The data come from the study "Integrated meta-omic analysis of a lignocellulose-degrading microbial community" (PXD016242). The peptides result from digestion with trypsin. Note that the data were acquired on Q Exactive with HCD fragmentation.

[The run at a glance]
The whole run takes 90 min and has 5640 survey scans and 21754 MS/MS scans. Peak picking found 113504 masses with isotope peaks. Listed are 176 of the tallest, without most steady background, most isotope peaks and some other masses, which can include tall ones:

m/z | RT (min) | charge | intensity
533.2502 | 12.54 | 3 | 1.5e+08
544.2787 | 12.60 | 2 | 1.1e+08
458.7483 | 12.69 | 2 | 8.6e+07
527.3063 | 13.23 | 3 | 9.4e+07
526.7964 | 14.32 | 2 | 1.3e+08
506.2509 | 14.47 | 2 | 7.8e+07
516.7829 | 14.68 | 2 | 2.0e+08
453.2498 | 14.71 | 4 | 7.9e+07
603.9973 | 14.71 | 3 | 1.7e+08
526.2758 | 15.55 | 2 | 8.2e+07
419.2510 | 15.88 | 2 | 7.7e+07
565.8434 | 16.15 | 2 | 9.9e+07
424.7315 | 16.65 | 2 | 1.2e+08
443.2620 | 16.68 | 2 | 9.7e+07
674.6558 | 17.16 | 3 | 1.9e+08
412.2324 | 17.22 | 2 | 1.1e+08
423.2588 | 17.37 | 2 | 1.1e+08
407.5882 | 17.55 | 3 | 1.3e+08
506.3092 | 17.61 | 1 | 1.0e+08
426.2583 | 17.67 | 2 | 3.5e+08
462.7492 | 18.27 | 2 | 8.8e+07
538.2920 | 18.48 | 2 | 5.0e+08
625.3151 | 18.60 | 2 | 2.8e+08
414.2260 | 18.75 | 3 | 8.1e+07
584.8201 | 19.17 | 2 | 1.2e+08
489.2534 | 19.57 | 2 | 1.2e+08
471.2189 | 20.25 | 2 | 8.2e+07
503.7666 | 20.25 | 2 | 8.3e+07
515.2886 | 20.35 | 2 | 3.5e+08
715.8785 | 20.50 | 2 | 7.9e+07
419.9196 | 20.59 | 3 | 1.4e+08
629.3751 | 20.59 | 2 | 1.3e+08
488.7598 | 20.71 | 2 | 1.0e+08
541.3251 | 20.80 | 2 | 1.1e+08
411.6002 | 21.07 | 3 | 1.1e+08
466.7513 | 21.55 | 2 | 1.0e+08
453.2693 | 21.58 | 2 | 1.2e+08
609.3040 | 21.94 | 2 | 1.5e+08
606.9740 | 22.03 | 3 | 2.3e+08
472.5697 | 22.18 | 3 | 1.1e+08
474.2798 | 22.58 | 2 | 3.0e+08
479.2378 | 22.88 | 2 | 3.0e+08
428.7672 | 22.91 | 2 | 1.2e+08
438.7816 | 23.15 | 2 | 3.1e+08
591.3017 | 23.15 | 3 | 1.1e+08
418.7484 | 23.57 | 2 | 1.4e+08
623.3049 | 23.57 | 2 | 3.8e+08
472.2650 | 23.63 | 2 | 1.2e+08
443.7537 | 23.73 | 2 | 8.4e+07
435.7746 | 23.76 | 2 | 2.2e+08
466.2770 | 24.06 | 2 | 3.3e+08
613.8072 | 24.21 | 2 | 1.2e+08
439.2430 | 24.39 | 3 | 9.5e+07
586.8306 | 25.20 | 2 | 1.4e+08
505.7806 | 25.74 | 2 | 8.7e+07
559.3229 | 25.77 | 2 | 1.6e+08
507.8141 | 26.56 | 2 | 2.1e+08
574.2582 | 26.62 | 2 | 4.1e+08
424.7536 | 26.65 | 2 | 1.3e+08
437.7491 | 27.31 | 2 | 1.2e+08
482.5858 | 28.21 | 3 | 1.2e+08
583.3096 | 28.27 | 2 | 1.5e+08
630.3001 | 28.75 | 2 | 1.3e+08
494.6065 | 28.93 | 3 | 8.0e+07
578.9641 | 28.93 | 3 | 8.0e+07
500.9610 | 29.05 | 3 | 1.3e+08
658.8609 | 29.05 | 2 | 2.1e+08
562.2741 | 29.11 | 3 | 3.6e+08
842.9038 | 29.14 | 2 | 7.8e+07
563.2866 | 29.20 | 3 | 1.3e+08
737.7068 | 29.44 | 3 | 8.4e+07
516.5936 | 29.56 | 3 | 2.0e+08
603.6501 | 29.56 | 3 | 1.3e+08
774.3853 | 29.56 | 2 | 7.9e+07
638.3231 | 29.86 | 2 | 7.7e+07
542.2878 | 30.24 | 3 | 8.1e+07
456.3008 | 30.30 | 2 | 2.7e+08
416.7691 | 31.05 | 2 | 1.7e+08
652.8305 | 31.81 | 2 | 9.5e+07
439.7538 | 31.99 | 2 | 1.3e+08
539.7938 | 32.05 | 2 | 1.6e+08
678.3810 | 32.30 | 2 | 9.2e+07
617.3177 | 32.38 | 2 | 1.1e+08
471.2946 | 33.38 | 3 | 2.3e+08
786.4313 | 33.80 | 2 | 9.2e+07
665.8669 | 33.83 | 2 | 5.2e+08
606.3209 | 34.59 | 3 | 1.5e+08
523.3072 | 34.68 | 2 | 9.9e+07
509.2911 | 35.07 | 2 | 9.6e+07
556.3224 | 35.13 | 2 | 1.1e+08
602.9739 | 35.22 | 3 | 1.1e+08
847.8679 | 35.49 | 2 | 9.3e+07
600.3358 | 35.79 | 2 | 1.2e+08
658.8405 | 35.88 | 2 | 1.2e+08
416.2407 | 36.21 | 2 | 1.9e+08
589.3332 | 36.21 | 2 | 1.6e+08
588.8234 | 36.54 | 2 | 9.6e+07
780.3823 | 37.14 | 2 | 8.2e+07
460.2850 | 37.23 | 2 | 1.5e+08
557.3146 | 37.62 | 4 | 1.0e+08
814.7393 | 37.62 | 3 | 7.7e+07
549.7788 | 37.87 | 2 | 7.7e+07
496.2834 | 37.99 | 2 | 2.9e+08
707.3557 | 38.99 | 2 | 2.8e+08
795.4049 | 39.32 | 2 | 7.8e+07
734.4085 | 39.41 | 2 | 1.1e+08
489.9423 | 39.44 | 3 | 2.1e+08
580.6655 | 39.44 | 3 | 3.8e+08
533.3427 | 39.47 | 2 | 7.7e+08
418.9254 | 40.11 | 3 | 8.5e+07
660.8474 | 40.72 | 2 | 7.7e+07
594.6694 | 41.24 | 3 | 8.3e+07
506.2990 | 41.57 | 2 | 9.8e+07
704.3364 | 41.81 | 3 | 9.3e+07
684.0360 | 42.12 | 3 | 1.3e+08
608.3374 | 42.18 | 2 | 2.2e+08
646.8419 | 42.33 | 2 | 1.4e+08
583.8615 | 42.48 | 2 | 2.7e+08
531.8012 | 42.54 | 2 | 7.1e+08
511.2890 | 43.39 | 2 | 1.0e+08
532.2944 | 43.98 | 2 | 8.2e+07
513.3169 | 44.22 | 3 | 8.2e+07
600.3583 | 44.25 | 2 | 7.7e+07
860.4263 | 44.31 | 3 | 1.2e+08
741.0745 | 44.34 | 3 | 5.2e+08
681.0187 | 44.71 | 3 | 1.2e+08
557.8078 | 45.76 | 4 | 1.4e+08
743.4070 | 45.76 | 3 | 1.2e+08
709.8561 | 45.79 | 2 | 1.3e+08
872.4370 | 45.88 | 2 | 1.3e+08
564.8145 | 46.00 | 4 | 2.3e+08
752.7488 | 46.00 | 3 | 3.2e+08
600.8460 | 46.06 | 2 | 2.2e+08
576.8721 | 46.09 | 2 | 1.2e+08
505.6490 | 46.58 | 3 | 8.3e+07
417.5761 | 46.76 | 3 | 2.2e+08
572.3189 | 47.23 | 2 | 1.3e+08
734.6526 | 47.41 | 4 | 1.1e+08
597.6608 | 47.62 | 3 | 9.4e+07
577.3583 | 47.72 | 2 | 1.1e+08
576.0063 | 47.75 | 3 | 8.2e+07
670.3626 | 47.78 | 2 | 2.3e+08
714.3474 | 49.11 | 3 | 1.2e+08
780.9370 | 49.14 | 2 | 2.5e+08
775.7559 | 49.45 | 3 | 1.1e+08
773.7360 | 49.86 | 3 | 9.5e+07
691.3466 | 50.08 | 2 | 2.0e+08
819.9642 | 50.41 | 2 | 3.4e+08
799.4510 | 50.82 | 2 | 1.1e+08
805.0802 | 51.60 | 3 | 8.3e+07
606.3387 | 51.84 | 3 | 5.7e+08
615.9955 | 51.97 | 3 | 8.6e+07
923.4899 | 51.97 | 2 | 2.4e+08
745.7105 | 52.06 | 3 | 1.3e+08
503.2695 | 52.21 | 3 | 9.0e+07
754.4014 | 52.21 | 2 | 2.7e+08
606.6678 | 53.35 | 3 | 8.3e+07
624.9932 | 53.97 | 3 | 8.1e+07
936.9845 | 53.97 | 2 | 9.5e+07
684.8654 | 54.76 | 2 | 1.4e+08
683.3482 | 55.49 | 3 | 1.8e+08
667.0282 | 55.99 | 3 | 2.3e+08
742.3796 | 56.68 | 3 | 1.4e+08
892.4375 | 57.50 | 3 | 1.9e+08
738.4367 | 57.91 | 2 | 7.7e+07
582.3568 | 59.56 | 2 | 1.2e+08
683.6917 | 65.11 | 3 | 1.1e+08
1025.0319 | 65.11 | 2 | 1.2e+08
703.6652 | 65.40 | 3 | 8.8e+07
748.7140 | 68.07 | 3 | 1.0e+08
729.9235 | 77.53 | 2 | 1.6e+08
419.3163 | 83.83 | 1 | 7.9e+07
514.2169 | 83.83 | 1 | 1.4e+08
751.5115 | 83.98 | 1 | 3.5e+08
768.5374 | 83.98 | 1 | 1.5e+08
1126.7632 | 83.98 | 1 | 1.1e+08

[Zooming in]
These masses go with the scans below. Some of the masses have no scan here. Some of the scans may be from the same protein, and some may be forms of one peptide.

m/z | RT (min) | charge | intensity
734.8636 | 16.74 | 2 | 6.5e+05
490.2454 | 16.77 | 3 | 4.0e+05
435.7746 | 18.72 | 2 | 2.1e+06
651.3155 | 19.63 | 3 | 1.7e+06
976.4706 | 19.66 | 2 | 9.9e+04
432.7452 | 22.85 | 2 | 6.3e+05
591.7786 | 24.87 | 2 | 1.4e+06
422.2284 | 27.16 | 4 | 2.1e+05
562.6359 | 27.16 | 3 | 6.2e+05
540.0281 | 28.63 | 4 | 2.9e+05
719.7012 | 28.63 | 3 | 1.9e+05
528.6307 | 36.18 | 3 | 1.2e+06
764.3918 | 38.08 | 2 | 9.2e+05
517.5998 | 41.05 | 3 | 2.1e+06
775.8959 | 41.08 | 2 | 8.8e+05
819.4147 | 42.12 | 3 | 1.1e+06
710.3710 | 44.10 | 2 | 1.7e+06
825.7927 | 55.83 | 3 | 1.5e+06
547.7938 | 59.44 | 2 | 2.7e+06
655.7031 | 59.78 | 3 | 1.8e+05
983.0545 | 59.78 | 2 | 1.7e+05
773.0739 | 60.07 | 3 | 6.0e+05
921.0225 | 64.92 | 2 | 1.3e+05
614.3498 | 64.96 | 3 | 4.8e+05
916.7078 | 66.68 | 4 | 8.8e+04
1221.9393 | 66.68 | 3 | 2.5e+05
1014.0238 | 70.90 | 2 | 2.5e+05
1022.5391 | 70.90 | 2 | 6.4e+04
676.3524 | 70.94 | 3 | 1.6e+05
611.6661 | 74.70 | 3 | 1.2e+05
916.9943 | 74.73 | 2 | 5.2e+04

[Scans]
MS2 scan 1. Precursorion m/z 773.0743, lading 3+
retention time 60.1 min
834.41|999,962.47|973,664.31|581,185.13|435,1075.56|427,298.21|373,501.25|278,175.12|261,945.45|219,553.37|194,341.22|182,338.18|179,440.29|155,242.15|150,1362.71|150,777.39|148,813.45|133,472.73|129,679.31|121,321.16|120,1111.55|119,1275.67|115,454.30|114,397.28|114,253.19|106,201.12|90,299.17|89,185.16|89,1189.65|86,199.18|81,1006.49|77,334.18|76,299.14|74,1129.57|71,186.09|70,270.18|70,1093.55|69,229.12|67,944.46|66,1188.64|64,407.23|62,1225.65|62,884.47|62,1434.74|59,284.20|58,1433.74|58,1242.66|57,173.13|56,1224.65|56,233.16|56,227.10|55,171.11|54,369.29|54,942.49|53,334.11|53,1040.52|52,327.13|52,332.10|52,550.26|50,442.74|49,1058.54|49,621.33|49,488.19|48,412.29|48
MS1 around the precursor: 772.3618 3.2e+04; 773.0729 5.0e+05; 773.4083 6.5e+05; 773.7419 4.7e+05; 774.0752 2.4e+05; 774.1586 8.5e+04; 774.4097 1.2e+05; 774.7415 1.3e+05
Interpreted peaks:
ion	m/z
y6	834.41
y7	962.47
y4	664.31
b2	185.13
y8	1075.56
b3	298.21
y3	501.25
y1	175.12
y7-NH3	945.45
b6	553.37
internal AIVG	341.22
y2	338.18
internal IQ	242.15
y11	1362.71
y5	777.39
y2-NH3	321.16
b12-H2O	1111.55
y10	1275.67
b5	454.30
b4	397.28
internal SL	201.12
internal IQG	299.17
y9 M+1	1189.65
internal GIY	334.18
internal YY-CO	299.14
b12	1129.57
internal QG	186.09
internal IVG	270.18
y20-H2O++	1093.55
y9	1188.64
b13-H2O M+1	1225.65
b9	884.47
y12 M+1	1434.74
internal AIV	284.20
y12	1433.74
b13	1242.66
internal SL-CO	173.13
b13-H2O	1224.65
internal GI	171.11
a4	369.29
internal YY	327.13
internal GNC(+57.02)	332.10
y8-NH3	1058.54
Match: IAIVGVGNC(+57.02)ASSLIQGIYYYR
Posterior probability: 99%

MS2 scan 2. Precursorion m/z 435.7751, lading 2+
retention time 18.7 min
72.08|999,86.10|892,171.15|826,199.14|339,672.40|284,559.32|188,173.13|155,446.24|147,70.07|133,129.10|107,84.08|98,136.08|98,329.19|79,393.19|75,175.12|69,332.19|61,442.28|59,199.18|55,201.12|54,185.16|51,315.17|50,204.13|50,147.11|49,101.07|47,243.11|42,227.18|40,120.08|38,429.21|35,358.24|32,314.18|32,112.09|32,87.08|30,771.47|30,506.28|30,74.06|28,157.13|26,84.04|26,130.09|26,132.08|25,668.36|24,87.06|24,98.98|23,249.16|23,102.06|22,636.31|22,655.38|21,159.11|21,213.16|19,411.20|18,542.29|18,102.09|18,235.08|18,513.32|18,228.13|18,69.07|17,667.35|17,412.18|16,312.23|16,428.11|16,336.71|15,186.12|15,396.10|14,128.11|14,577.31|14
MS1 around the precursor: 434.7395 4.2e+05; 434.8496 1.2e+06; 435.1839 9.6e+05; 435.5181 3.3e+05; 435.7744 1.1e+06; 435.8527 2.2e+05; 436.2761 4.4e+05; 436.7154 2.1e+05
Interpreted peaks:
ion	m/z
imm. V	72.08
imm. L/I	86.10
a2	171.15
b2	199.14
y6	672.40
y5	559.32
y4	446.24
y1-H2O	129.10
imm. K-NH3	84.08
y3	332.19
internal IL-CO	199.18
internal VI-CO	185.16
y3-NH3	315.17
y2	204.13
y1	147.11
imm. Q	101.07
internal NQ	243.11
internal IL	227.18
y4-NH3	429.21
y3-H2O	314.18
y7	771.47
imm. Q-NH3	84.04
y1-NH3	130.09
imm. N	87.06
y6-NH3	655.38
internal VI	213.16
y5-NH3	542.29
internal LN	228.13
b3	312.23
y6++	336.71
y2-H2O	186.12
Match: VVILNQGK
Posterior probability: 99%

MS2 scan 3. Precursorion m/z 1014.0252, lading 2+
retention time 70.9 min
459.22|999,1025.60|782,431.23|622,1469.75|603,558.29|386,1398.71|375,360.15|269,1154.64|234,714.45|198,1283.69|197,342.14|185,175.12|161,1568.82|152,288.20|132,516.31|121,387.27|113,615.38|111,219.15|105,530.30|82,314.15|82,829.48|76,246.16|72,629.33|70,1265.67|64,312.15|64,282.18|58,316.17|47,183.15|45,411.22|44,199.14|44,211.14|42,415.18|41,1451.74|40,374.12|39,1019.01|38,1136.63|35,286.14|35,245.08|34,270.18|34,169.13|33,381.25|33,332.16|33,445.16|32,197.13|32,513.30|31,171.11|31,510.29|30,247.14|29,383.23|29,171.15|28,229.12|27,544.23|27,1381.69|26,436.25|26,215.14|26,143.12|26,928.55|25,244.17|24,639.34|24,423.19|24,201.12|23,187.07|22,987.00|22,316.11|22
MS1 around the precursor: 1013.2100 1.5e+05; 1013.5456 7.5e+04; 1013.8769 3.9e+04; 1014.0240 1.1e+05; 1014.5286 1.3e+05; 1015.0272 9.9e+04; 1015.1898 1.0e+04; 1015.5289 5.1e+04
Interpreted peaks:
ion	m/z
b4	459.22
y9	1025.60
a4	431.23
y13	1469.75
b5	558.29
y12	1398.71
b3	360.15
y10	1154.64
y6	714.45
y11	1283.69
b3-H2O	342.14
y1	175.12
y14	1568.82
y2	288.20
y4	516.31
y3	387.27
y5	615.38
internal FV-CO	219.15
a5	530.30
y7	829.48
b6	629.33
y11-H2O	1265.67
internal PVD	312.15
internal PVDV	411.22
internal VV	199.14
internal VADE	415.18
y13-H2O	1451.74
internal DEE	374.12
y10-H2O	1136.63
internal VAD	286.14
internal DE	245.08
internal VVA	270.18
internal PV-CO	169.13
a3	332.16
internal ADEE	445.16
internal PV	197.13
y9++	513.30
internal VA	171.11
internal PVDVV	510.29
internal FV	247.14
internal VV-CO	171.15
internal VE	229.12
y12-NH3	1381.69
internal VA-CO	143.12
y8	928.55
internal PVDVVE	639.34
internal VE-CO	201.12
internal AD	187.07
internal ADE	316.11
Match: (-17.03)-QTFVVADEEPVDVVEVLR
Posterior probability: 99%

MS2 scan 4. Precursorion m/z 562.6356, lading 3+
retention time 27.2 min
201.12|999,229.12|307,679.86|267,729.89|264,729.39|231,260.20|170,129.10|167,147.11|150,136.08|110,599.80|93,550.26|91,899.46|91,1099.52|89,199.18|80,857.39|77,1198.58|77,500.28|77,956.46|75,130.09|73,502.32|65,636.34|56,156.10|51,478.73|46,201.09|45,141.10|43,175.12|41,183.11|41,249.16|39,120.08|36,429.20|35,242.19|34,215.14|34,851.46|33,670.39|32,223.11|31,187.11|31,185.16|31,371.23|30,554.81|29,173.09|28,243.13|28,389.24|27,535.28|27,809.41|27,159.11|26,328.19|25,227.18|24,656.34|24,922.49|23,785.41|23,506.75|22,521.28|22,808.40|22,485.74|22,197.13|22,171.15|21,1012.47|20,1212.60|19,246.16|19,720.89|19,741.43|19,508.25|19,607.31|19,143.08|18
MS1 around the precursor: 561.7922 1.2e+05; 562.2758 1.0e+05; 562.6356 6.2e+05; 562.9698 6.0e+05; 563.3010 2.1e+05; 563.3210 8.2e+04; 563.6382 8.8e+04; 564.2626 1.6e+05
Interpreted peaks:
ion	m/z
a2	201.12
b2	229.12
y11++	679.86
y12++ M+1	729.89
y12++	729.39
y2	260.20
y1-H2O	129.10
y1	147.11
imm. Y	136.08
y1-NH3	130.09
y4	502.32
y10++	636.34
y2-H2O	242.19
internal IE-CO	215.14
y7	851.46
internal VS	187.11
y3-H2O	371.23
y9++	554.81
internal IE	243.13
y3	389.24
b9++	535.28
internal VS-CO	159.11
b3	328.19
internal SYTR	508.25
Match: DIVSYTRPHDIEIK
Posterior probability: 99%

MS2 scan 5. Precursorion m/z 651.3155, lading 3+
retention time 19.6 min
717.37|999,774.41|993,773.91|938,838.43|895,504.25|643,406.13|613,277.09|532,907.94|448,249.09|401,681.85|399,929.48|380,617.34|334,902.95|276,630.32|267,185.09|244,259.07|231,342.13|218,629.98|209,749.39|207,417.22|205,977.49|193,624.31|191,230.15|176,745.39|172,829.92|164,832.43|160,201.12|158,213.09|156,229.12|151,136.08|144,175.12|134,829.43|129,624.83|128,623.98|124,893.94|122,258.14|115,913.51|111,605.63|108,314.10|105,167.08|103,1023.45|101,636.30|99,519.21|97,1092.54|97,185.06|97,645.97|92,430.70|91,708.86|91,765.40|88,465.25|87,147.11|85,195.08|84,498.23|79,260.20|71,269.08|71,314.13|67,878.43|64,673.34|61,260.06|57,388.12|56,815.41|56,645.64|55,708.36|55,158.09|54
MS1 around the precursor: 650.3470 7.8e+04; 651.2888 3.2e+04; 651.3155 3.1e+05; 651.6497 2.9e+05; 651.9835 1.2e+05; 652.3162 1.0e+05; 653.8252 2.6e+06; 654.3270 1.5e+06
Interpreted peaks:
ion	m/z
y13++	717.37
y14++ M+1	774.41
y14++	773.91
y15++	838.43
y5	504.25
b3	406.13
b2	277.09
a2	249.09
y12++	681.85
y9	929.48
y6	617.34
y16++	902.95
precursor-CH4SO+++ M+1	630.32
internal PS	185.09
b2-H2O	259.07
b3-CH4SO	342.13
precursor-CH4SO+++	629.98
y4	417.22
y7	745.39
y15-NH3++	829.92
y8	832.43
internal LS	201.12
b2-CH4SO	213.09
imm. Y	136.08
y1	175.12
y15-H2O++	829.43
y11++	624.83
y16-H2O++	893.94
internal LSG	258.14
internal PS-H2O	167.08
b8	1023.45
b4	519.21
y10	1092.54
precursor-NH3+++ M+1	645.97
b7++	430.70
y13-NH3++	708.86
y14-NH3++	765.40
y9++	465.25
y12-NH3++	673.34
b3-H2O	388.12
y8-NH3	815.41
precursor-NH3+++	645.64
y13-H2O++	708.36
y1-NH3	158.09
Match: M(+15.99)EELANRYPSQLSGGQR
Posterior probability: 99%

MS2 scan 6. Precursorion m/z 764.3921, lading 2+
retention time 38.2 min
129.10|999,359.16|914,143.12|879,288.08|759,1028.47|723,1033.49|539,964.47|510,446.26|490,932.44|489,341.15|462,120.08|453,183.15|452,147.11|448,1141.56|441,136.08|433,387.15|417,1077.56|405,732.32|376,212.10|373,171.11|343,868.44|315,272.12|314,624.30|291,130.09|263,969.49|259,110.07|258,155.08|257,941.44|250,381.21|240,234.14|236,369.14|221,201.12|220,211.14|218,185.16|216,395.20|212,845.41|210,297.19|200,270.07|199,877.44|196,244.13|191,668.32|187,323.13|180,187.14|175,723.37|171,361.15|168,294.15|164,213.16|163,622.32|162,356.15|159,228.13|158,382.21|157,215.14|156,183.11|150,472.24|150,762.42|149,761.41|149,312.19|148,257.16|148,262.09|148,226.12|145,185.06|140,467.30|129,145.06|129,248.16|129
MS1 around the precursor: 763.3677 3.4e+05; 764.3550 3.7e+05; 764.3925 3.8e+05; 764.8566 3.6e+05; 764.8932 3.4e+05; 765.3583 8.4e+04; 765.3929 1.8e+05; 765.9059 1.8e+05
Interpreted peaks:
ion	m/z
y1-H2O	129.10
a2	143.12
y9	1033.49
y8	932.44
y1	147.11
imm. Y	136.08
y6	732.32
internal GGP	212.10
b2	171.11
y8-CH4SO	868.44
y1-NH3	130.09
y9-CH4SO	969.49
y3	395.20
y7	845.41
y6-CH4SO	668.32
y2	294.15
y11++	622.32
b3	228.13
b5	382.21
internal PLT	312.19
Match: GIGGPLTSISSYTM(+15.99)K
Posterior probability: 99%

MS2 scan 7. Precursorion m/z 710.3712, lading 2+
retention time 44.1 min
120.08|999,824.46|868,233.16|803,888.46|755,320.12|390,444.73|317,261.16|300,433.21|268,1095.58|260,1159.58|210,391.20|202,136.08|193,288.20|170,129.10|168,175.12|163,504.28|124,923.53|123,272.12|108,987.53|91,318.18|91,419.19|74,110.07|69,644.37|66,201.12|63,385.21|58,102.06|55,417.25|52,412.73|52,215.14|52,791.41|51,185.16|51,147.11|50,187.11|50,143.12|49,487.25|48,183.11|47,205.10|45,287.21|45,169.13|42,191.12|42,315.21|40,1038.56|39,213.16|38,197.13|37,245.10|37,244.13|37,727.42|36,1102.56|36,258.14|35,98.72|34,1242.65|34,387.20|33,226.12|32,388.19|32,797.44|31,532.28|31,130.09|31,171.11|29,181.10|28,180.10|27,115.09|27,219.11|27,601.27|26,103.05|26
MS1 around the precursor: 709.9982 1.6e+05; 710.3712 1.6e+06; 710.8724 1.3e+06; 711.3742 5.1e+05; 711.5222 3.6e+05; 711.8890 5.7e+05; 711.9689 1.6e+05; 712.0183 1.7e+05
Interpreted peaks:
ion	m/z
imm. F	120.08
y7-CH4SO	824.46
a2	233.16
y7	888.46
internal FGD	320.12
y7++	444.73
b2	261.16
b4	433.21
y10-CH4SO	1095.58
y10	1159.58
y2	288.20
y1	175.12
a5	504.28
y8-CH4SO	923.53
internal GDV	272.12
y8	987.53
b3	318.18
internal FGDV	419.19
y5	644.37
imm. E	102.06
y3	417.25
y7-CH4SO++	412.73
y6	791.41
internal FG	205.10
internal VP-CO	169.13
y9-CH4SO	1038.56
internal VP	197.13
internal PM(+15.99)	245.10
y9	1102.56
y11-CH4SO	1242.65
y6-H2O++	387.20
b5	532.28
internal PM(+15.99)NLE	601.27
Match: LFGDVPM(+15.99)NLELR
Posterior probability: 99%

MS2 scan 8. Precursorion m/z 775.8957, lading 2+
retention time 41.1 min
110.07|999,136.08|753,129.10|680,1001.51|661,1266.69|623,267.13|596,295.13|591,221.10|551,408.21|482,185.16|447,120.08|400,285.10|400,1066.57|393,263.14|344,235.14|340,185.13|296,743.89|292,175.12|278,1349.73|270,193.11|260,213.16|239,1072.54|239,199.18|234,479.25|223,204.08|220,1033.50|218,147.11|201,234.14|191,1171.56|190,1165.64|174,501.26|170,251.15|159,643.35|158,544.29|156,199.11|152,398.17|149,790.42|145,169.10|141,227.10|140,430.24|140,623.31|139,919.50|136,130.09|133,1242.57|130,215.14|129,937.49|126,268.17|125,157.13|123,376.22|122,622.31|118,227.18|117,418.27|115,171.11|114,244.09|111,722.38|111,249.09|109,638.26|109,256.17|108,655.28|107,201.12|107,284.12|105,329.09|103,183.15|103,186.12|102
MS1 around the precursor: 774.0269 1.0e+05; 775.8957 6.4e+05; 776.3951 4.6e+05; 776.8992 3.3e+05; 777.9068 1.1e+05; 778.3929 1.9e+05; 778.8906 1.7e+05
Interpreted peaks:
ion	m/z
imm. H	110.07
y11	1266.69
b2-CH4SO	221.10
imm. F	120.08
b2	285.10
y9	1066.57
precursor-CH4SO++	743.89
y1	175.12
y12-CH4SO	1349.73
y10	1165.64
y8	919.50
Match: HM(+15.99)TVFENIAFGLR
Posterior probability: 90%

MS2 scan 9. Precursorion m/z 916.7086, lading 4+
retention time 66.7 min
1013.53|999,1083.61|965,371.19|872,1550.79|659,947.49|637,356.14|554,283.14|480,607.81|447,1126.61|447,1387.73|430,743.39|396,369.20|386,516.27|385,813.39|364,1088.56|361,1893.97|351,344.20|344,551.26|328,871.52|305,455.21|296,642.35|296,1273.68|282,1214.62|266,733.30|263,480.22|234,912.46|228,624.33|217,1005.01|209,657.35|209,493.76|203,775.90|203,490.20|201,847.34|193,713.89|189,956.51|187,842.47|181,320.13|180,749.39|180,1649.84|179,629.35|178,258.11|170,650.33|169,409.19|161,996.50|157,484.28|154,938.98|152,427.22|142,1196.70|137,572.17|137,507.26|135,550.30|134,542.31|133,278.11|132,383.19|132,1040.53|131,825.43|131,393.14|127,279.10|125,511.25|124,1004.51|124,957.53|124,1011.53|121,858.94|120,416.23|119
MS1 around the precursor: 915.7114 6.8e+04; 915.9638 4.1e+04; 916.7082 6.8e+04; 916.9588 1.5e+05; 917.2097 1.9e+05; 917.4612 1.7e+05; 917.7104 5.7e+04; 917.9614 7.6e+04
Interpreted peaks:
ion	m/z
y9	1013.53
b3	371.19
y13	1550.79
y16++	947.49
internal PEE	356.14
internal NPA	283.14
y10	1126.61
y12	1387.73
y6	743.39
y3	369.20
y4	516.27
y19++	1088.56
y16	1893.97
internal PFV	344.20
internal PEEV	455.21
b6	642.35
y11	1273.68
internal PEEVYD	733.30
b6-H2O	624.33
y17++ M+1	1005.01
y13++	775.90
internal YDNP	490.20
y8	956.51
y7	842.47
y14	1649.84
y5	629.35
internal EQ	258.11
y9-NH3	996.50
b4	484.28
y16-NH3++	938.98
y9++	507.26
internal YN	278.11
y14++	825.43
internal YDN	393.14
internal YD	279.10
y17++	1004.51
Match: IEQIGTPEEVYDNPANPFVYNFLGNVNLFHGR
Posterior probability: 99%

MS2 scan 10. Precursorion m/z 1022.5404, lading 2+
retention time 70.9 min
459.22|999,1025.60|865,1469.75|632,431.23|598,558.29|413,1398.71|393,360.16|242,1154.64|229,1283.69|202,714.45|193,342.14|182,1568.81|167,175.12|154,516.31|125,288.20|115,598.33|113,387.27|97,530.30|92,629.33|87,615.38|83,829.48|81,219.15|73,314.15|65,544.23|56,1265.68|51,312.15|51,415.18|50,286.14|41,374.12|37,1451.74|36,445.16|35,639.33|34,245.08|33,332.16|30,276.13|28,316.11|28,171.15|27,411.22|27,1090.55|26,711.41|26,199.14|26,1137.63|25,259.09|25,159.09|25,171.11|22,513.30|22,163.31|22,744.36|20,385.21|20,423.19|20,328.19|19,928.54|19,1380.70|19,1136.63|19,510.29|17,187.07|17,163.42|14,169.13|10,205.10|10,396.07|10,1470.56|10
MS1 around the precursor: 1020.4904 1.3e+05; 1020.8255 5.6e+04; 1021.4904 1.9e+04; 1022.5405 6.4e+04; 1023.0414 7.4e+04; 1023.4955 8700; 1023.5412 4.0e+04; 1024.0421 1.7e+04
Compared with scan 3, this peptide measures about 17.03 Da heavier. The peaks in common include scan 3's y8, y9, y9++, y10, y11, y12, y13 and y14.
Interpreted peaks:
ion	m/z
b4-NH3	459.22
y9	1025.60
y13	1469.75
b5-NH3	558.29
y12	1398.71
b3-NH3	360.16
y10	1154.64
y11	1283.69
y6	714.45
y14	1568.81
y1	175.12
y4	516.31
y2	288.20
y3	387.27
b6-NH3	629.33
y5	615.38
y7	829.48
y11-H2O	1265.68
internal PVD	312.15
internal VADE	415.18
internal VAD	286.14
internal DEE	374.12
y13-H2O	1451.74
internal ADEE	445.16
internal PVDVVE	639.33
internal DE	245.08
internal ADE	316.11
internal VV-CO	171.15
internal PVDV	411.22
internal VV	199.14
y10-H2O M+1	1137.63
internal EE	259.09
internal VA	171.11
y9++	513.30
b7-NH3	744.36
internal VVAD	385.21
internal VVE	328.19
y8	928.54
y12-H2O	1380.70
y10-H2O	1136.63
internal PVDVV	510.29
internal AD	187.07
Match: QTFVVADEEPVDVVEVLR
Posterior probability: 98%

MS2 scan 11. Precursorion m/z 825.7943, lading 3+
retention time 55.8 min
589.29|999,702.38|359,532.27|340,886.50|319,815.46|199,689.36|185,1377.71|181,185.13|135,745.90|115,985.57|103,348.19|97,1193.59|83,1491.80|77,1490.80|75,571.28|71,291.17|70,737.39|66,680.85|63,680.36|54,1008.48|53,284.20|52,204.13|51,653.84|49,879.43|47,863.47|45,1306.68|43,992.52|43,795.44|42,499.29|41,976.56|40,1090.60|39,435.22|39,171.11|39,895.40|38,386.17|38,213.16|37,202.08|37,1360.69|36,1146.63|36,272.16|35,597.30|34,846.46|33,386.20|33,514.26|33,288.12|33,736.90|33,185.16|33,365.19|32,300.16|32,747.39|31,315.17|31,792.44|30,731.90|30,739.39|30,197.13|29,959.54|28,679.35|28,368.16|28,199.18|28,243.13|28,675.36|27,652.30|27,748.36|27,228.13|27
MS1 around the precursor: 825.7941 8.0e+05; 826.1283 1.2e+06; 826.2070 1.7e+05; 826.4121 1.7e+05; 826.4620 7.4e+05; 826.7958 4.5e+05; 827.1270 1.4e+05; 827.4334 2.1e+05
Interpreted peaks:
ion	m/z
y7	589.29
y8	702.38
y6	532.27
y10	886.50
y9	815.46
b13++	689.36
b13	1377.71
b2	185.13
b14++	745.90
y11	985.57
y4	348.19
b14 M+1	1491.80
b14	1490.80
y7-H2O	571.28
y3	291.17
b14-NH3++	737.39
b13-NH3++	680.85
b13-H2O++	680.36
internal LVA	284.20
y2	204.13
b8	863.47
b15++	795.44
b5	499.29
b9	976.56
b10	1090.60
y5	435.22
internal VA	171.11
internal PSGSG	386.17
internal LV	213.16
internal SN	202.08
b13-NH3	1360.69
b3	272.16
b4	386.20
y6-H2O	514.26
internal TGE	288.12
b14-H2O++	736.90
internal LV-CO	185.16
internal NLH	365.19
internal GEL	300.16
internal LSN	315.17
b9-NH3	959.54
internal EL	243.13
internal NI	228.13
Match: ALSNINLHINTGELVALLGPSGSGK
Posterior probability: 99%

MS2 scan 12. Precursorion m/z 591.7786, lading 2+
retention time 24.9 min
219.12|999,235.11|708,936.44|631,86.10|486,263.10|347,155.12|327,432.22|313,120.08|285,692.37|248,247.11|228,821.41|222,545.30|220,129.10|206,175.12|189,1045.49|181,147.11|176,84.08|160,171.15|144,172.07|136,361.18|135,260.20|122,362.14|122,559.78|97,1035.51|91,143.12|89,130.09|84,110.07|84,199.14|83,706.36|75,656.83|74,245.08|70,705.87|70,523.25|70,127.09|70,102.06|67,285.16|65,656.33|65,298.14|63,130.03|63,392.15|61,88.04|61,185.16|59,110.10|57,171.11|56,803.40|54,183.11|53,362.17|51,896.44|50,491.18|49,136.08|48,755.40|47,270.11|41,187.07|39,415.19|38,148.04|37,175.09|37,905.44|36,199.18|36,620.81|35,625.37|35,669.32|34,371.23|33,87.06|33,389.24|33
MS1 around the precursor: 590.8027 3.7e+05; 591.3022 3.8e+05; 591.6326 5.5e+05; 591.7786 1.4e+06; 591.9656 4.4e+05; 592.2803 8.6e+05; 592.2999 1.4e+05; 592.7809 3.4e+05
Interpreted peaks:
ion	m/z
a2	219.12
y8	936.44
imm. L/I	86.10
y4	432.22
imm. F	120.08
y6	692.37
b2	247.11
y7	821.41
y5	545.30
y1	175.12
y3	361.18
b3	362.14
precursor-CH4SO++	559.78
y9	1035.51
internal DE	245.08
imm. E	102.06
b3-CH4SO	298.14
internal DEF	392.15
imm. D	88.04
y7-H2O	803.40
b2-CH4SO	183.11
b4	491.18
internal GE	187.07
y4-NH3	415.19
Match: M(+15.99)VDEFIAGER
Posterior probability: 99%

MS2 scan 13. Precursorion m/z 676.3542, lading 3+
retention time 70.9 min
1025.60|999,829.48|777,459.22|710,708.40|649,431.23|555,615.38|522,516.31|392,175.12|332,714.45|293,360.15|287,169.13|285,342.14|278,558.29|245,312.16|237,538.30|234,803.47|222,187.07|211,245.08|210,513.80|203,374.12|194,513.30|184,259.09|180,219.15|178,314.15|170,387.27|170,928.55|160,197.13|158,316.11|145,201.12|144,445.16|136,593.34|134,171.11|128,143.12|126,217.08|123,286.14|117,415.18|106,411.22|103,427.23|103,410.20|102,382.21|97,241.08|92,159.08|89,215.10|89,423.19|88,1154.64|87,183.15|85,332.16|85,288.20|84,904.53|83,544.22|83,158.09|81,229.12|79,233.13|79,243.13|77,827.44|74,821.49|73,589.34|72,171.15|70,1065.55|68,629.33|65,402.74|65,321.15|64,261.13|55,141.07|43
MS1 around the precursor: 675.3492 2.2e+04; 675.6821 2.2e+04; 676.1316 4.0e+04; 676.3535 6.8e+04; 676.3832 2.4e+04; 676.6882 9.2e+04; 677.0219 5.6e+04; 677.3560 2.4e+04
The same neutral mass as scan 3, in a different charge state and at about the same time. Recurring here: scan 3's y4, y5, y6, y7, y8, y9, y9++ and y10.
Interpreted peaks:
ion	m/z
y9	1025.60
y7	829.48
b4	459.22
a4	431.23
y5	615.38
y4	516.31
y1	175.12
y6	714.45
b3	360.15
internal PV-CO	169.13
b3-H2O	342.14
b5	558.29
internal PVD	312.16
internal AD	187.07
internal DE	245.08
y9++ M+1	513.80
internal DEE	374.12
y9++	513.30
internal EE	259.09
y3	387.27
y8	928.55
internal PV	197.13
internal ADE	316.11
internal VE-CO	201.12
internal ADEE	445.16
internal VA	171.11
internal VA-CO	143.12
internal DE-CO	217.08
internal VAD	286.14
internal VADE	415.18
internal PVDV	411.22
internal EE-H2O	241.08
internal AD-CO	159.08
internal VD	215.10
y10	1154.64
a3	332.16
y2	288.20
y1-NH3	158.09
internal VE	229.12
b6	629.33
Match: (-17.03)-QTFVVADEEPVDVVEVLR
Posterior probability: 99%

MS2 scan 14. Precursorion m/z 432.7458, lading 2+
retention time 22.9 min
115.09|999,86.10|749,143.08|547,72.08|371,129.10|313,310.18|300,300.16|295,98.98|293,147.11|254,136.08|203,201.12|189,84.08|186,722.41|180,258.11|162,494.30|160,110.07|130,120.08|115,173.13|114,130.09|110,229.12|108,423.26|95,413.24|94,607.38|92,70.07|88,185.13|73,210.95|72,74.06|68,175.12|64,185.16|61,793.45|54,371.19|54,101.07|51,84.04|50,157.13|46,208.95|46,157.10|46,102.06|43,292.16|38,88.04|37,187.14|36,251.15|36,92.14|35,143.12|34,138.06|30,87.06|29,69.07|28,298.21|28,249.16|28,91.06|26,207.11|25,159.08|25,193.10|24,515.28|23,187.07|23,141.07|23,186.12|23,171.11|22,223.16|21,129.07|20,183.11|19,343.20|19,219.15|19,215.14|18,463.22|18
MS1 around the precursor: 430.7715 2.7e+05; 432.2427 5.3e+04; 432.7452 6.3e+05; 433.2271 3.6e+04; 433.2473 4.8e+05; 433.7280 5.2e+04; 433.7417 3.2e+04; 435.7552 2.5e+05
Interpreted peaks:
ion	m/z
a2	115.09
imm. L/I	86.10
b2	143.08
y1-H2O	129.10
y2	310.18
internal ADI	300.16
y1	147.11
imm. Y	136.08
internal DI-CO	201.12
imm. K-NH3	84.08
y6	722.41
b3	258.11
y4	494.30
y1-NH3	130.09
internal DI	229.12
y3	423.26
internal DIAL	413.24
y5	607.38
internal IA	185.13
y7	793.45
b4	371.19
internal IA-CO	157.13
y2-H2O	292.16
imm. D	88.04
internal IAL	298.21
internal AD-CO	159.08
internal AD	187.07
a4	343.20
Match: AADIALYK
Posterior probability: 99%

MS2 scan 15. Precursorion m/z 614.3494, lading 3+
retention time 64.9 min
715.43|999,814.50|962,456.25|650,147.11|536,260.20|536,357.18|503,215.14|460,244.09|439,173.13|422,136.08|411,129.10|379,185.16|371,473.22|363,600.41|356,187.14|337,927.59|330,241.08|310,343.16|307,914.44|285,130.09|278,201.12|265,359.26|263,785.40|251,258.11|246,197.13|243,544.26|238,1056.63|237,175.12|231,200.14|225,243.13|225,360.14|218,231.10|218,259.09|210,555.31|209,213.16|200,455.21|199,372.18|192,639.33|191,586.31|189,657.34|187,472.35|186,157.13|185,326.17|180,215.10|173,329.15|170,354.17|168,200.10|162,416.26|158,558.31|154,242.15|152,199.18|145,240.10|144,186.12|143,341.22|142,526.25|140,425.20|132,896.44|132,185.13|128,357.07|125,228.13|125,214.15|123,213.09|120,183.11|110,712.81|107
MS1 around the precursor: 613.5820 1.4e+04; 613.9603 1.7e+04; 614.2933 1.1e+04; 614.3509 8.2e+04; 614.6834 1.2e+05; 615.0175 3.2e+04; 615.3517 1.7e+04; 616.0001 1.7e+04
Interpreted peaks:
ion	m/z
y6	715.43
y7	814.50
internal LVDQ	456.25
y1	147.11
y2	260.20
internal DQL	357.18
b2	215.14
internal DQ	244.09
y1-H2O	129.10
internal LV-CO	185.16
b4	473.22
y5	600.41
a2	187.14
y8	927.59
internal EE-H2O	241.08
internal VDQ	343.16
b8	914.44
y1-NH3	130.09
y3	359.26
b7	785.40
internal QE	258.11
b2-H2O	197.13
y9	1056.63
internal EL	243.13
internal TEE	360.14
internal TE	231.10
internal EE	259.09
internal LV	213.16
b4-H2O	455.21
internal EEL	372.18
b6-H2O	639.33
b5	586.31
b6	657.34
y4	472.35
internal LA-CO	157.13
b3-H2O	326.17
internal VD	215.10
internal AQE	329.15
internal EEL-H2O	354.17
internal AQ	200.10
a5	558.31
internal QL	242.15
internal QE-H2O	240.10
internal QLV	341.22
b8-H2O	896.44
internal LA	185.13
internal QL-CO	214.15
internal TE-H2O	213.09
Match: LTEELAQELVDQLVIK
Posterior probability: 99%

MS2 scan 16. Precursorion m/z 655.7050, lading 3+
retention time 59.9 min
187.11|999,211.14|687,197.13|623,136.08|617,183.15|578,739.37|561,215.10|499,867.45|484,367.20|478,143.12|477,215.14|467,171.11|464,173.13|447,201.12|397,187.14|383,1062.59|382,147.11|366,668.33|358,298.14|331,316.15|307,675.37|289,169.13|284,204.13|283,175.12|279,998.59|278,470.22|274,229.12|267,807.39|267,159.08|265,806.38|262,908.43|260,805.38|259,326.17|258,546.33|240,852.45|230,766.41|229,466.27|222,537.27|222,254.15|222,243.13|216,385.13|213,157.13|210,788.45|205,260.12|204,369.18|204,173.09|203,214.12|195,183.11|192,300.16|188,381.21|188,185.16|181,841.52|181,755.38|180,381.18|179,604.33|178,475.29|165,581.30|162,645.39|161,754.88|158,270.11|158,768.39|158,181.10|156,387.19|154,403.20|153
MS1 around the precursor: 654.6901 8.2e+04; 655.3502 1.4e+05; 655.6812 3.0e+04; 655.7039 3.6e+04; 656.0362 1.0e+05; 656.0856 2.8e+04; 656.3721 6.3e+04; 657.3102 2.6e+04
Interpreted peaks:
ion	m/z
y2-NH3	187.11
imm. Y	136.08
y8	867.45
y3	367.20
y1	147.11
y2	204.13
b2	159.08
y7	766.41
y4	466.27
b3	260.12
internal TPT	300.16
Match: SATPTLSILTITSNVVYGK
Posterior probability: 90%

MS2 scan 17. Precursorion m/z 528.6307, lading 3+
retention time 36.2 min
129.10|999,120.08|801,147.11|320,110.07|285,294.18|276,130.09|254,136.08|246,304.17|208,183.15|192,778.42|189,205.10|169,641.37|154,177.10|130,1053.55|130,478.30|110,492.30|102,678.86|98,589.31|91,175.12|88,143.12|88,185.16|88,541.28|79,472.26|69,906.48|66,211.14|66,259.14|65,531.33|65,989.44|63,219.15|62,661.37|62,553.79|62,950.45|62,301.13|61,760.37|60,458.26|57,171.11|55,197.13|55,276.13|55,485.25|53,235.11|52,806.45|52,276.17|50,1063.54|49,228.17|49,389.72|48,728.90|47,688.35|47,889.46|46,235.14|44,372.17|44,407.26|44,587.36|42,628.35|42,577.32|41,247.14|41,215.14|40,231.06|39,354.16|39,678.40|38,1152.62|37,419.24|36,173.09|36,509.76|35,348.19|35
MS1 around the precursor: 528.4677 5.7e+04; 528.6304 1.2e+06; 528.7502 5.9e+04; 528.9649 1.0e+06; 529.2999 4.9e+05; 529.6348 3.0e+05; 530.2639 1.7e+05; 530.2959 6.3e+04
Interpreted peaks:
ion	m/z
y1-H2O	129.10
imm. F	120.08
y1	147.11
imm. H	110.07
y2	294.18
y1-NH3	130.09
imm. Y	136.08
internal VGF	304.17
y6	778.42
internal GF	205.10
y5	641.37
internal GF-CO	177.10
y8	1053.55
y4	478.30
y11++	678.86
b10++	589.31
b8++	472.26
y7	906.48
b2-NH3	211.14
b5	531.33
internal FV-CO	219.15
b6-NH3	661.37
b9++	553.79
internal HY	301.13
internal FQ	276.13
internal HYAL	485.25
internal YA	235.11
b7	806.45
y2-H2O	276.17
b2	228.17
y6++	389.72
y7-NH3	889.46
internal HYA	372.17
y3	407.26
internal FV	247.14
b6	678.40
y9	1152.62
internal YAL	348.19
Match: KVGFVFQHYALFK
Posterior probability: 99%

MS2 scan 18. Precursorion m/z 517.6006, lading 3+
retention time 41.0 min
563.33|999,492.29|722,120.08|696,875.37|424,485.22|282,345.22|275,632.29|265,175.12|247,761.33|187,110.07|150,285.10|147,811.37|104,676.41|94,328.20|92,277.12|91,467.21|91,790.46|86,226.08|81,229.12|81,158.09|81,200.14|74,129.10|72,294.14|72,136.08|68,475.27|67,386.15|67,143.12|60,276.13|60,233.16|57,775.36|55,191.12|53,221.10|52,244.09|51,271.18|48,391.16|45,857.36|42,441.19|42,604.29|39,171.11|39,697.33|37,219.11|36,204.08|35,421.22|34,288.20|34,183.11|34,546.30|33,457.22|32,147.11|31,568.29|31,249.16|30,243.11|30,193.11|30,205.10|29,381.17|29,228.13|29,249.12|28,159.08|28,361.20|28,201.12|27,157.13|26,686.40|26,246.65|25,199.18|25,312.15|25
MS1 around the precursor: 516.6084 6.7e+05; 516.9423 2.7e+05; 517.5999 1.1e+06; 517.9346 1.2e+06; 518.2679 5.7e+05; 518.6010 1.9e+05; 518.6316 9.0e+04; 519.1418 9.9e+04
Interpreted peaks:
ion	m/z
y5	563.33
y4	492.29
imm. F	120.08
b7	875.37
b4	485.22
y3	345.22
b5	632.29
y1	175.12
b6	761.33
imm. H	110.07
b2	285.10
b7-CH4SO	811.37
y6	676.41
y3-NH3	328.20
internal FE	277.12
b4-H2O	467.21
y7	790.46
internal EN-H2O	226.08
y1-NH3	158.09
internal NI-CO	200.14
y4-NH3	475.27
b3	386.15
internal GL-CO	143.12
internal AFG	276.13
internal AF-CO	191.12
b2-CH4SO	221.10
internal EN	244.09
y2-NH3	271.18
internal FEN	391.16
b7-H2O	857.36
a5	604.29
internal GL	171.11
b6-CH4SO	697.33
internal AF	219.11
b4-CH4SO	421.22
y2	288.20
internal TV-H2O	183.11
y5-NH3	546.30
a4	457.22
b5-CH4SO	568.29
b4++	243.11
internal FG	205.10
b6++	381.17
internal NI	228.13
internal FE-CO	249.12
internal TV	201.12
y4++	246.65
Match: HM(+15.99)TVFENIAFGLR
Posterior probability: 99%

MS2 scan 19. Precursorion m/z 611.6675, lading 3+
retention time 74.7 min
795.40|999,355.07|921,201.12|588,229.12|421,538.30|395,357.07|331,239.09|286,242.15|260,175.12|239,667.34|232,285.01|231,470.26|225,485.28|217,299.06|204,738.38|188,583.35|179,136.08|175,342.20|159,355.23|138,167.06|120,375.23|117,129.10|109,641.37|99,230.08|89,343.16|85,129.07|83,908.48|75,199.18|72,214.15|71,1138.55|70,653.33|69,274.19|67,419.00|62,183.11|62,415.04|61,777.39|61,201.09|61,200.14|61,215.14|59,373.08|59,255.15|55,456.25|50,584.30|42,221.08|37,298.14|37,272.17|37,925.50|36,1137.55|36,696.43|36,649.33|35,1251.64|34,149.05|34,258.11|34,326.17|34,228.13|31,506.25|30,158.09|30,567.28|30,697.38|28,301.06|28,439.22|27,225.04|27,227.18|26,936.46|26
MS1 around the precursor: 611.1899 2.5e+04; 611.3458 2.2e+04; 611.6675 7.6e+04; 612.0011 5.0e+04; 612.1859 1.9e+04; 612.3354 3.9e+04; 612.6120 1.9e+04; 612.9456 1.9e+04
Interpreted peaks:
ion	m/z
y7	795.40
a2	201.12
b2	229.12
y4	538.30
internal LQ	242.15
y1	175.12
y5	667.34
b4	470.26
y6	738.38
b5	583.35
imm. Y	136.08
b3	342.20
internal LLQ	355.23
y3	375.23
internal DN	230.08
internal IDN	343.16
internal GA	129.07
y8	908.48
internal LL-CO	199.18
internal LQ-CO	214.15
y2	274.19
y7-H2O	777.39
internal AE	201.09
internal NI-CO	200.14
internal IIDN	456.25
b8	925.50
y10	1137.55
b6	696.43
y5-H2O	649.33
internal GAE	258.11
internal NI	228.13
y1-NH3	158.09
internal LL	227.18
Match: DLLQIIDNIGAEYTVR
Posterior probability: 99%

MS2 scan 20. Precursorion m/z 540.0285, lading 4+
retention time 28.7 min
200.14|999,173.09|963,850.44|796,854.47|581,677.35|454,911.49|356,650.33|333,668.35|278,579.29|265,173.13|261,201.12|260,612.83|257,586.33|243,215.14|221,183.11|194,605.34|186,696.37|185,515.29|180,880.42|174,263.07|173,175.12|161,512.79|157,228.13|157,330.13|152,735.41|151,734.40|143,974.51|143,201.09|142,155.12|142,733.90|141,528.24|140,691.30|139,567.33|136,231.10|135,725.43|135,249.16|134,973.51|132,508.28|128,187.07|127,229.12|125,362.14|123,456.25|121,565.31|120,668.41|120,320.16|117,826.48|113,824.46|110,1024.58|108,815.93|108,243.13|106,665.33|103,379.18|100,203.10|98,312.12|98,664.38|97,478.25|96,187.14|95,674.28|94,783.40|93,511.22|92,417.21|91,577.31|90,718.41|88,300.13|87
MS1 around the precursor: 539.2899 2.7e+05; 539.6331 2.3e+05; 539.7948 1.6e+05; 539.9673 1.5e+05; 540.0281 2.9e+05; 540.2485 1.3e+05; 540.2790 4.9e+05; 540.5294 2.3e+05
Interpreted peaks:
ion	m/z
y11++	677.35
y7	911.49
y11-H2O++	668.35
a2	201.12
y10++	612.83
y5	696.37
y8++	512.79
internal EAE	330.13
y12++ M+1	734.40
y12++	733.90
b5	528.24
b6	691.30
y4	567.33
b2	229.12
y7++	456.25
y6	824.46
y8	1024.58
internal EAE-H2O	312.12
b6-NH3	674.28
b5-NH3	511.22
y9++	577.31
internal NGQ	300.13
Match: LDNGQYIEAEISKETYRK
Posterior probability: 99%

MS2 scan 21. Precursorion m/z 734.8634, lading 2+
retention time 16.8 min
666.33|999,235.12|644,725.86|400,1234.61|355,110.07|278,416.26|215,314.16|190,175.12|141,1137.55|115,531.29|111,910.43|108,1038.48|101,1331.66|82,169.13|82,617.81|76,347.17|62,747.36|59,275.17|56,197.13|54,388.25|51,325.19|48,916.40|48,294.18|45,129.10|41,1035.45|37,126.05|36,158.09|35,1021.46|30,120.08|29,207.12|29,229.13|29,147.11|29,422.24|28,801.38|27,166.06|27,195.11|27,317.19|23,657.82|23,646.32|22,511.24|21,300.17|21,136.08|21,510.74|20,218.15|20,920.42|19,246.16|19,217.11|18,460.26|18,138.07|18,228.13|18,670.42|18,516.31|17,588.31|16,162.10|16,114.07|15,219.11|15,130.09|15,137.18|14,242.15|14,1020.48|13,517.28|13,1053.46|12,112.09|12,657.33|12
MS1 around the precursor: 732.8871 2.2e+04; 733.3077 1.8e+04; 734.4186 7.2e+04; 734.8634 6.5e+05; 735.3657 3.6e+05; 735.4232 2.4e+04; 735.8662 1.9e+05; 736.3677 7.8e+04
Interpreted peaks:
ion	m/z
y12++	666.33
b2	235.12
precursor-H2O++	725.86
y11	1234.61
imm. H	110.07
y4	416.26
b3-H2O	314.16
y1	175.12
y10	1137.55
y5	531.29
y8	910.43
y9	1038.48
y12	1331.66
internal PV-CO	169.13
y11++	617.81
y7	747.36
internal PV	197.13
internal PVQ	325.19
internal PPV	294.18
b9-H2O	1035.45
y1-NH3	158.09
y9-NH3	1021.46
a2	207.12
y2-NH3	229.13
internal PPVQ	422.24
internal PP	195.11
y3	317.19
y12-NH3++	657.82
y6	646.32
y9-NH3++	511.24
y3-NH3	300.17
imm. Y	136.08
y9-H2O++	510.74
b8-H2O	920.42
y2	246.16
b2-H2O	217.11
internal VQ	228.13
internal VAA	242.15
y9-H2O	1020.48
b9	1053.46
imm. R-NH3	112.09
y12-H2O++	657.33
Match: HPPVQYTDDVAAR
Posterior probability: 99%

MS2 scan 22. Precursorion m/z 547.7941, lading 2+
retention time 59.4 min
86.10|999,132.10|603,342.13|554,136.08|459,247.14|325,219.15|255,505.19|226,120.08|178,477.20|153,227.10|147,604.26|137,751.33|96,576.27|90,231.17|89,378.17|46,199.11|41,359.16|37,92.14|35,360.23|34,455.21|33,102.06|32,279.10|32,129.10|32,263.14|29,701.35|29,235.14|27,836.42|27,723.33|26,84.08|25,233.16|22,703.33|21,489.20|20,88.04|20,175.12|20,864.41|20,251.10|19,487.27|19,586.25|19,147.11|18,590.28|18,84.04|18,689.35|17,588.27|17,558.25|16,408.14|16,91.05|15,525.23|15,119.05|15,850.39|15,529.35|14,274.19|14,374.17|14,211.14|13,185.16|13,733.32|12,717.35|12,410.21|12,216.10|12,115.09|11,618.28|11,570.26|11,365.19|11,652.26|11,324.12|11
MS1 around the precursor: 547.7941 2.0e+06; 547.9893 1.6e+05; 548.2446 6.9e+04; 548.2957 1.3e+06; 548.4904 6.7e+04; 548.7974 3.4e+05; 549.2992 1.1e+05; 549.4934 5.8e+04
Interpreted peaks:
ion	m/z
imm. L/I	86.10
y1	132.10
internal PED	342.13
imm. Y	136.08
b2	247.14
a2	219.15
internal PEDY	505.19
imm. F	120.08
internal PE	227.10
internal PEDYV	604.26
y2	231.17
internal DYV	378.17
internal PE-CO	199.11
b3	360.23
internal IPED	455.21
imm. E	102.06
internal DY	279.10
internal YV	263.14
b6	701.35
internal YV-CO	235.14
a7	836.42
imm. D	88.04
b7	864.41
internal DY-CO	251.10
imm. E-H2O	84.04
internal EDY	408.14
internal IP	211.14
y6-H2O	717.35
internal PED-H2O	324.12
Match: VFIPEDYVI
Posterior probability: 55%
Alternative assignments: none of these - 45%

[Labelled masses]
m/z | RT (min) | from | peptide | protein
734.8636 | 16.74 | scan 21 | HPPVQYTDDVAAR | Conserved protein (O27177)
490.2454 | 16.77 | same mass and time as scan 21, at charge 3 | HPPVQYTDDVAAR | Conserved protein (O27177)
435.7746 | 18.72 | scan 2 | VVILNQGK | Sulfate ABC transporter, ATPase subunit (A3DIF7)
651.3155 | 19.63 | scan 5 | M(+15.99)EELANRYPSQLSGGQR | Sulfate ABC transporter, ATPase subunit (A3DIF7)
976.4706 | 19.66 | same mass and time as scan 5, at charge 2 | M(+15.99)EELANRYPSQLSGGQR | Sulfate ABC transporter, ATPase subunit (A3DIF7)
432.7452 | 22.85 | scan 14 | AADIALYK | Diguanylate cyclase with GAF sensor (A3DHG2)
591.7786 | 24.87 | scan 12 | M(+15.99)VDEFIAGER | Conserved protein (O27177)
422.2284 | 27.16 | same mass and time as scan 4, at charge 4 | DIVSYTRPHDIEIK | Sulfate ABC transporter, ATPase subunit (A3DIF7)
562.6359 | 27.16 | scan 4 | DIVSYTRPHDIEIK | Sulfate ABC transporter, ATPase subunit (A3DIF7)
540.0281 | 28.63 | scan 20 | LDNGQYIEAEISKETYRK | Sulfate ABC transporter, ATPase subunit (A3DIF7)
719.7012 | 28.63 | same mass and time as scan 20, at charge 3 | LDNGQYIEAEISKETYRK | Sulfate ABC transporter, ATPase subunit (A3DIF7)
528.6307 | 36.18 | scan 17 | KVGFVFQHYALFK | Sulfate ABC transporter, ATPase subunit (A3DIF7)
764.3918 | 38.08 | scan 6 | GIGGPLTSISSYTM(+15.99)K | Conserved protein (O27177)
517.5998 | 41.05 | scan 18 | HM(+15.99)TVFENIAFGLR | Sulfate ABC transporter, ATPase subunit (A3DIF7)
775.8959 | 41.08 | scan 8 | HM(+15.99)TVFENIAFGLR | Sulfate ABC transporter, ATPase subunit (A3DIF7)
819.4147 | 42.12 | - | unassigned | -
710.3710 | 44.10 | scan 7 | LFGDVPM(+15.99)NLELR | Conserved protein (O27177)
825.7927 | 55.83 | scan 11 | ALSNINLHINTGELVALLGPSGSGK | Sulfate ABC transporter, ATPase subunit (A3DIF7)
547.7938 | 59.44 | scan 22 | VFIPEDYVI (uncertain) | Sulfate ABC transporter, ATPase subunit (A3DIF7), if the peptide is right
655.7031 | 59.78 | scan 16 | SATPTLSILTITSNVVYGK | Formate acetyltransferase (A3DCR3)
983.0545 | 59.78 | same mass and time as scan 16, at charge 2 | SATPTLSILTITSNVVYGK | Formate acetyltransferase (A3DCR3)
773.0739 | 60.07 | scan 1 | IAIVGVGNC(+57.02)ASSLIQGIYYYR | Conserved protein (O27177)
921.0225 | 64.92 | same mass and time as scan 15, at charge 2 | LTEELAQELVDQLVIK | Formate acetyltransferase (A3DCR3)
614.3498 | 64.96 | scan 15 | LTEELAQELVDQLVIK | Formate acetyltransferase (A3DCR3)
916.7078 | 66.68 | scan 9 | IEQIGTPEEVYDNPANPFVYNFLGNVNLFHGR | Sulfate ABC transporter, ATPase subunit (A3DIF7)
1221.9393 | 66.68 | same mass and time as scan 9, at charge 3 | IEQIGTPEEVYDNPANPFVYNFLGNVNLFHGR | Sulfate ABC transporter, ATPase subunit (A3DIF7)
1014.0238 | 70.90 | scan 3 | (-17.03)-QTFVVADEEPVDVVEVLR | Conserved protein (O27177)
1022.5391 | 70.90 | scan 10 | QTFVVADEEPVDVVEVLR | Conserved protein (O27177)
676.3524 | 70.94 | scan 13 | (-17.03)-QTFVVADEEPVDVVEVLR | Conserved protein (O27177)
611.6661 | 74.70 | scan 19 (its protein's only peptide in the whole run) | DLLQIIDNIGAEYTVR | DUF2117 domain-containing protein (A0A7J4MXE3) (rests on one peptide)
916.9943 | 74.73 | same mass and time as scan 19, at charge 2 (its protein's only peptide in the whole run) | DLLQIIDNIGAEYTVR | DUF2117 domain-containing protein (A0A7J4MXE3) (rests on one peptide)

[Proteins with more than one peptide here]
- Scans 1, 3, 6, 7, 10, 12, 13 and 21: 6 peptides of Conserved protein (MTH_1105, O27177, Methanothermobacter thermautotrophicus). These scans cover residues 9-29, 114-131, 291-302 and 329-366 of its 368 residues.
- Scans 2, 4, 5, 8, 9, 11, 17, 18 and 20: 8 peptides of Sulfate ABC transporter, ATPase subunit (Cthe_2534, A3DIF7, Acetivibrio thermocellus). These scans cover residues 17-41, 75-100, 126-142, 207-246, 268-281 and 311-328 of its 354 residues. Scan 22 may belong here too.
- Scans 15 and 16: 2 peptides of Formate acetyltransferase (Cthe_0505, A3DCR3, Acetivibrio thermocellus). These scans cover residues 285-300 and 584-602 of its 742 residues.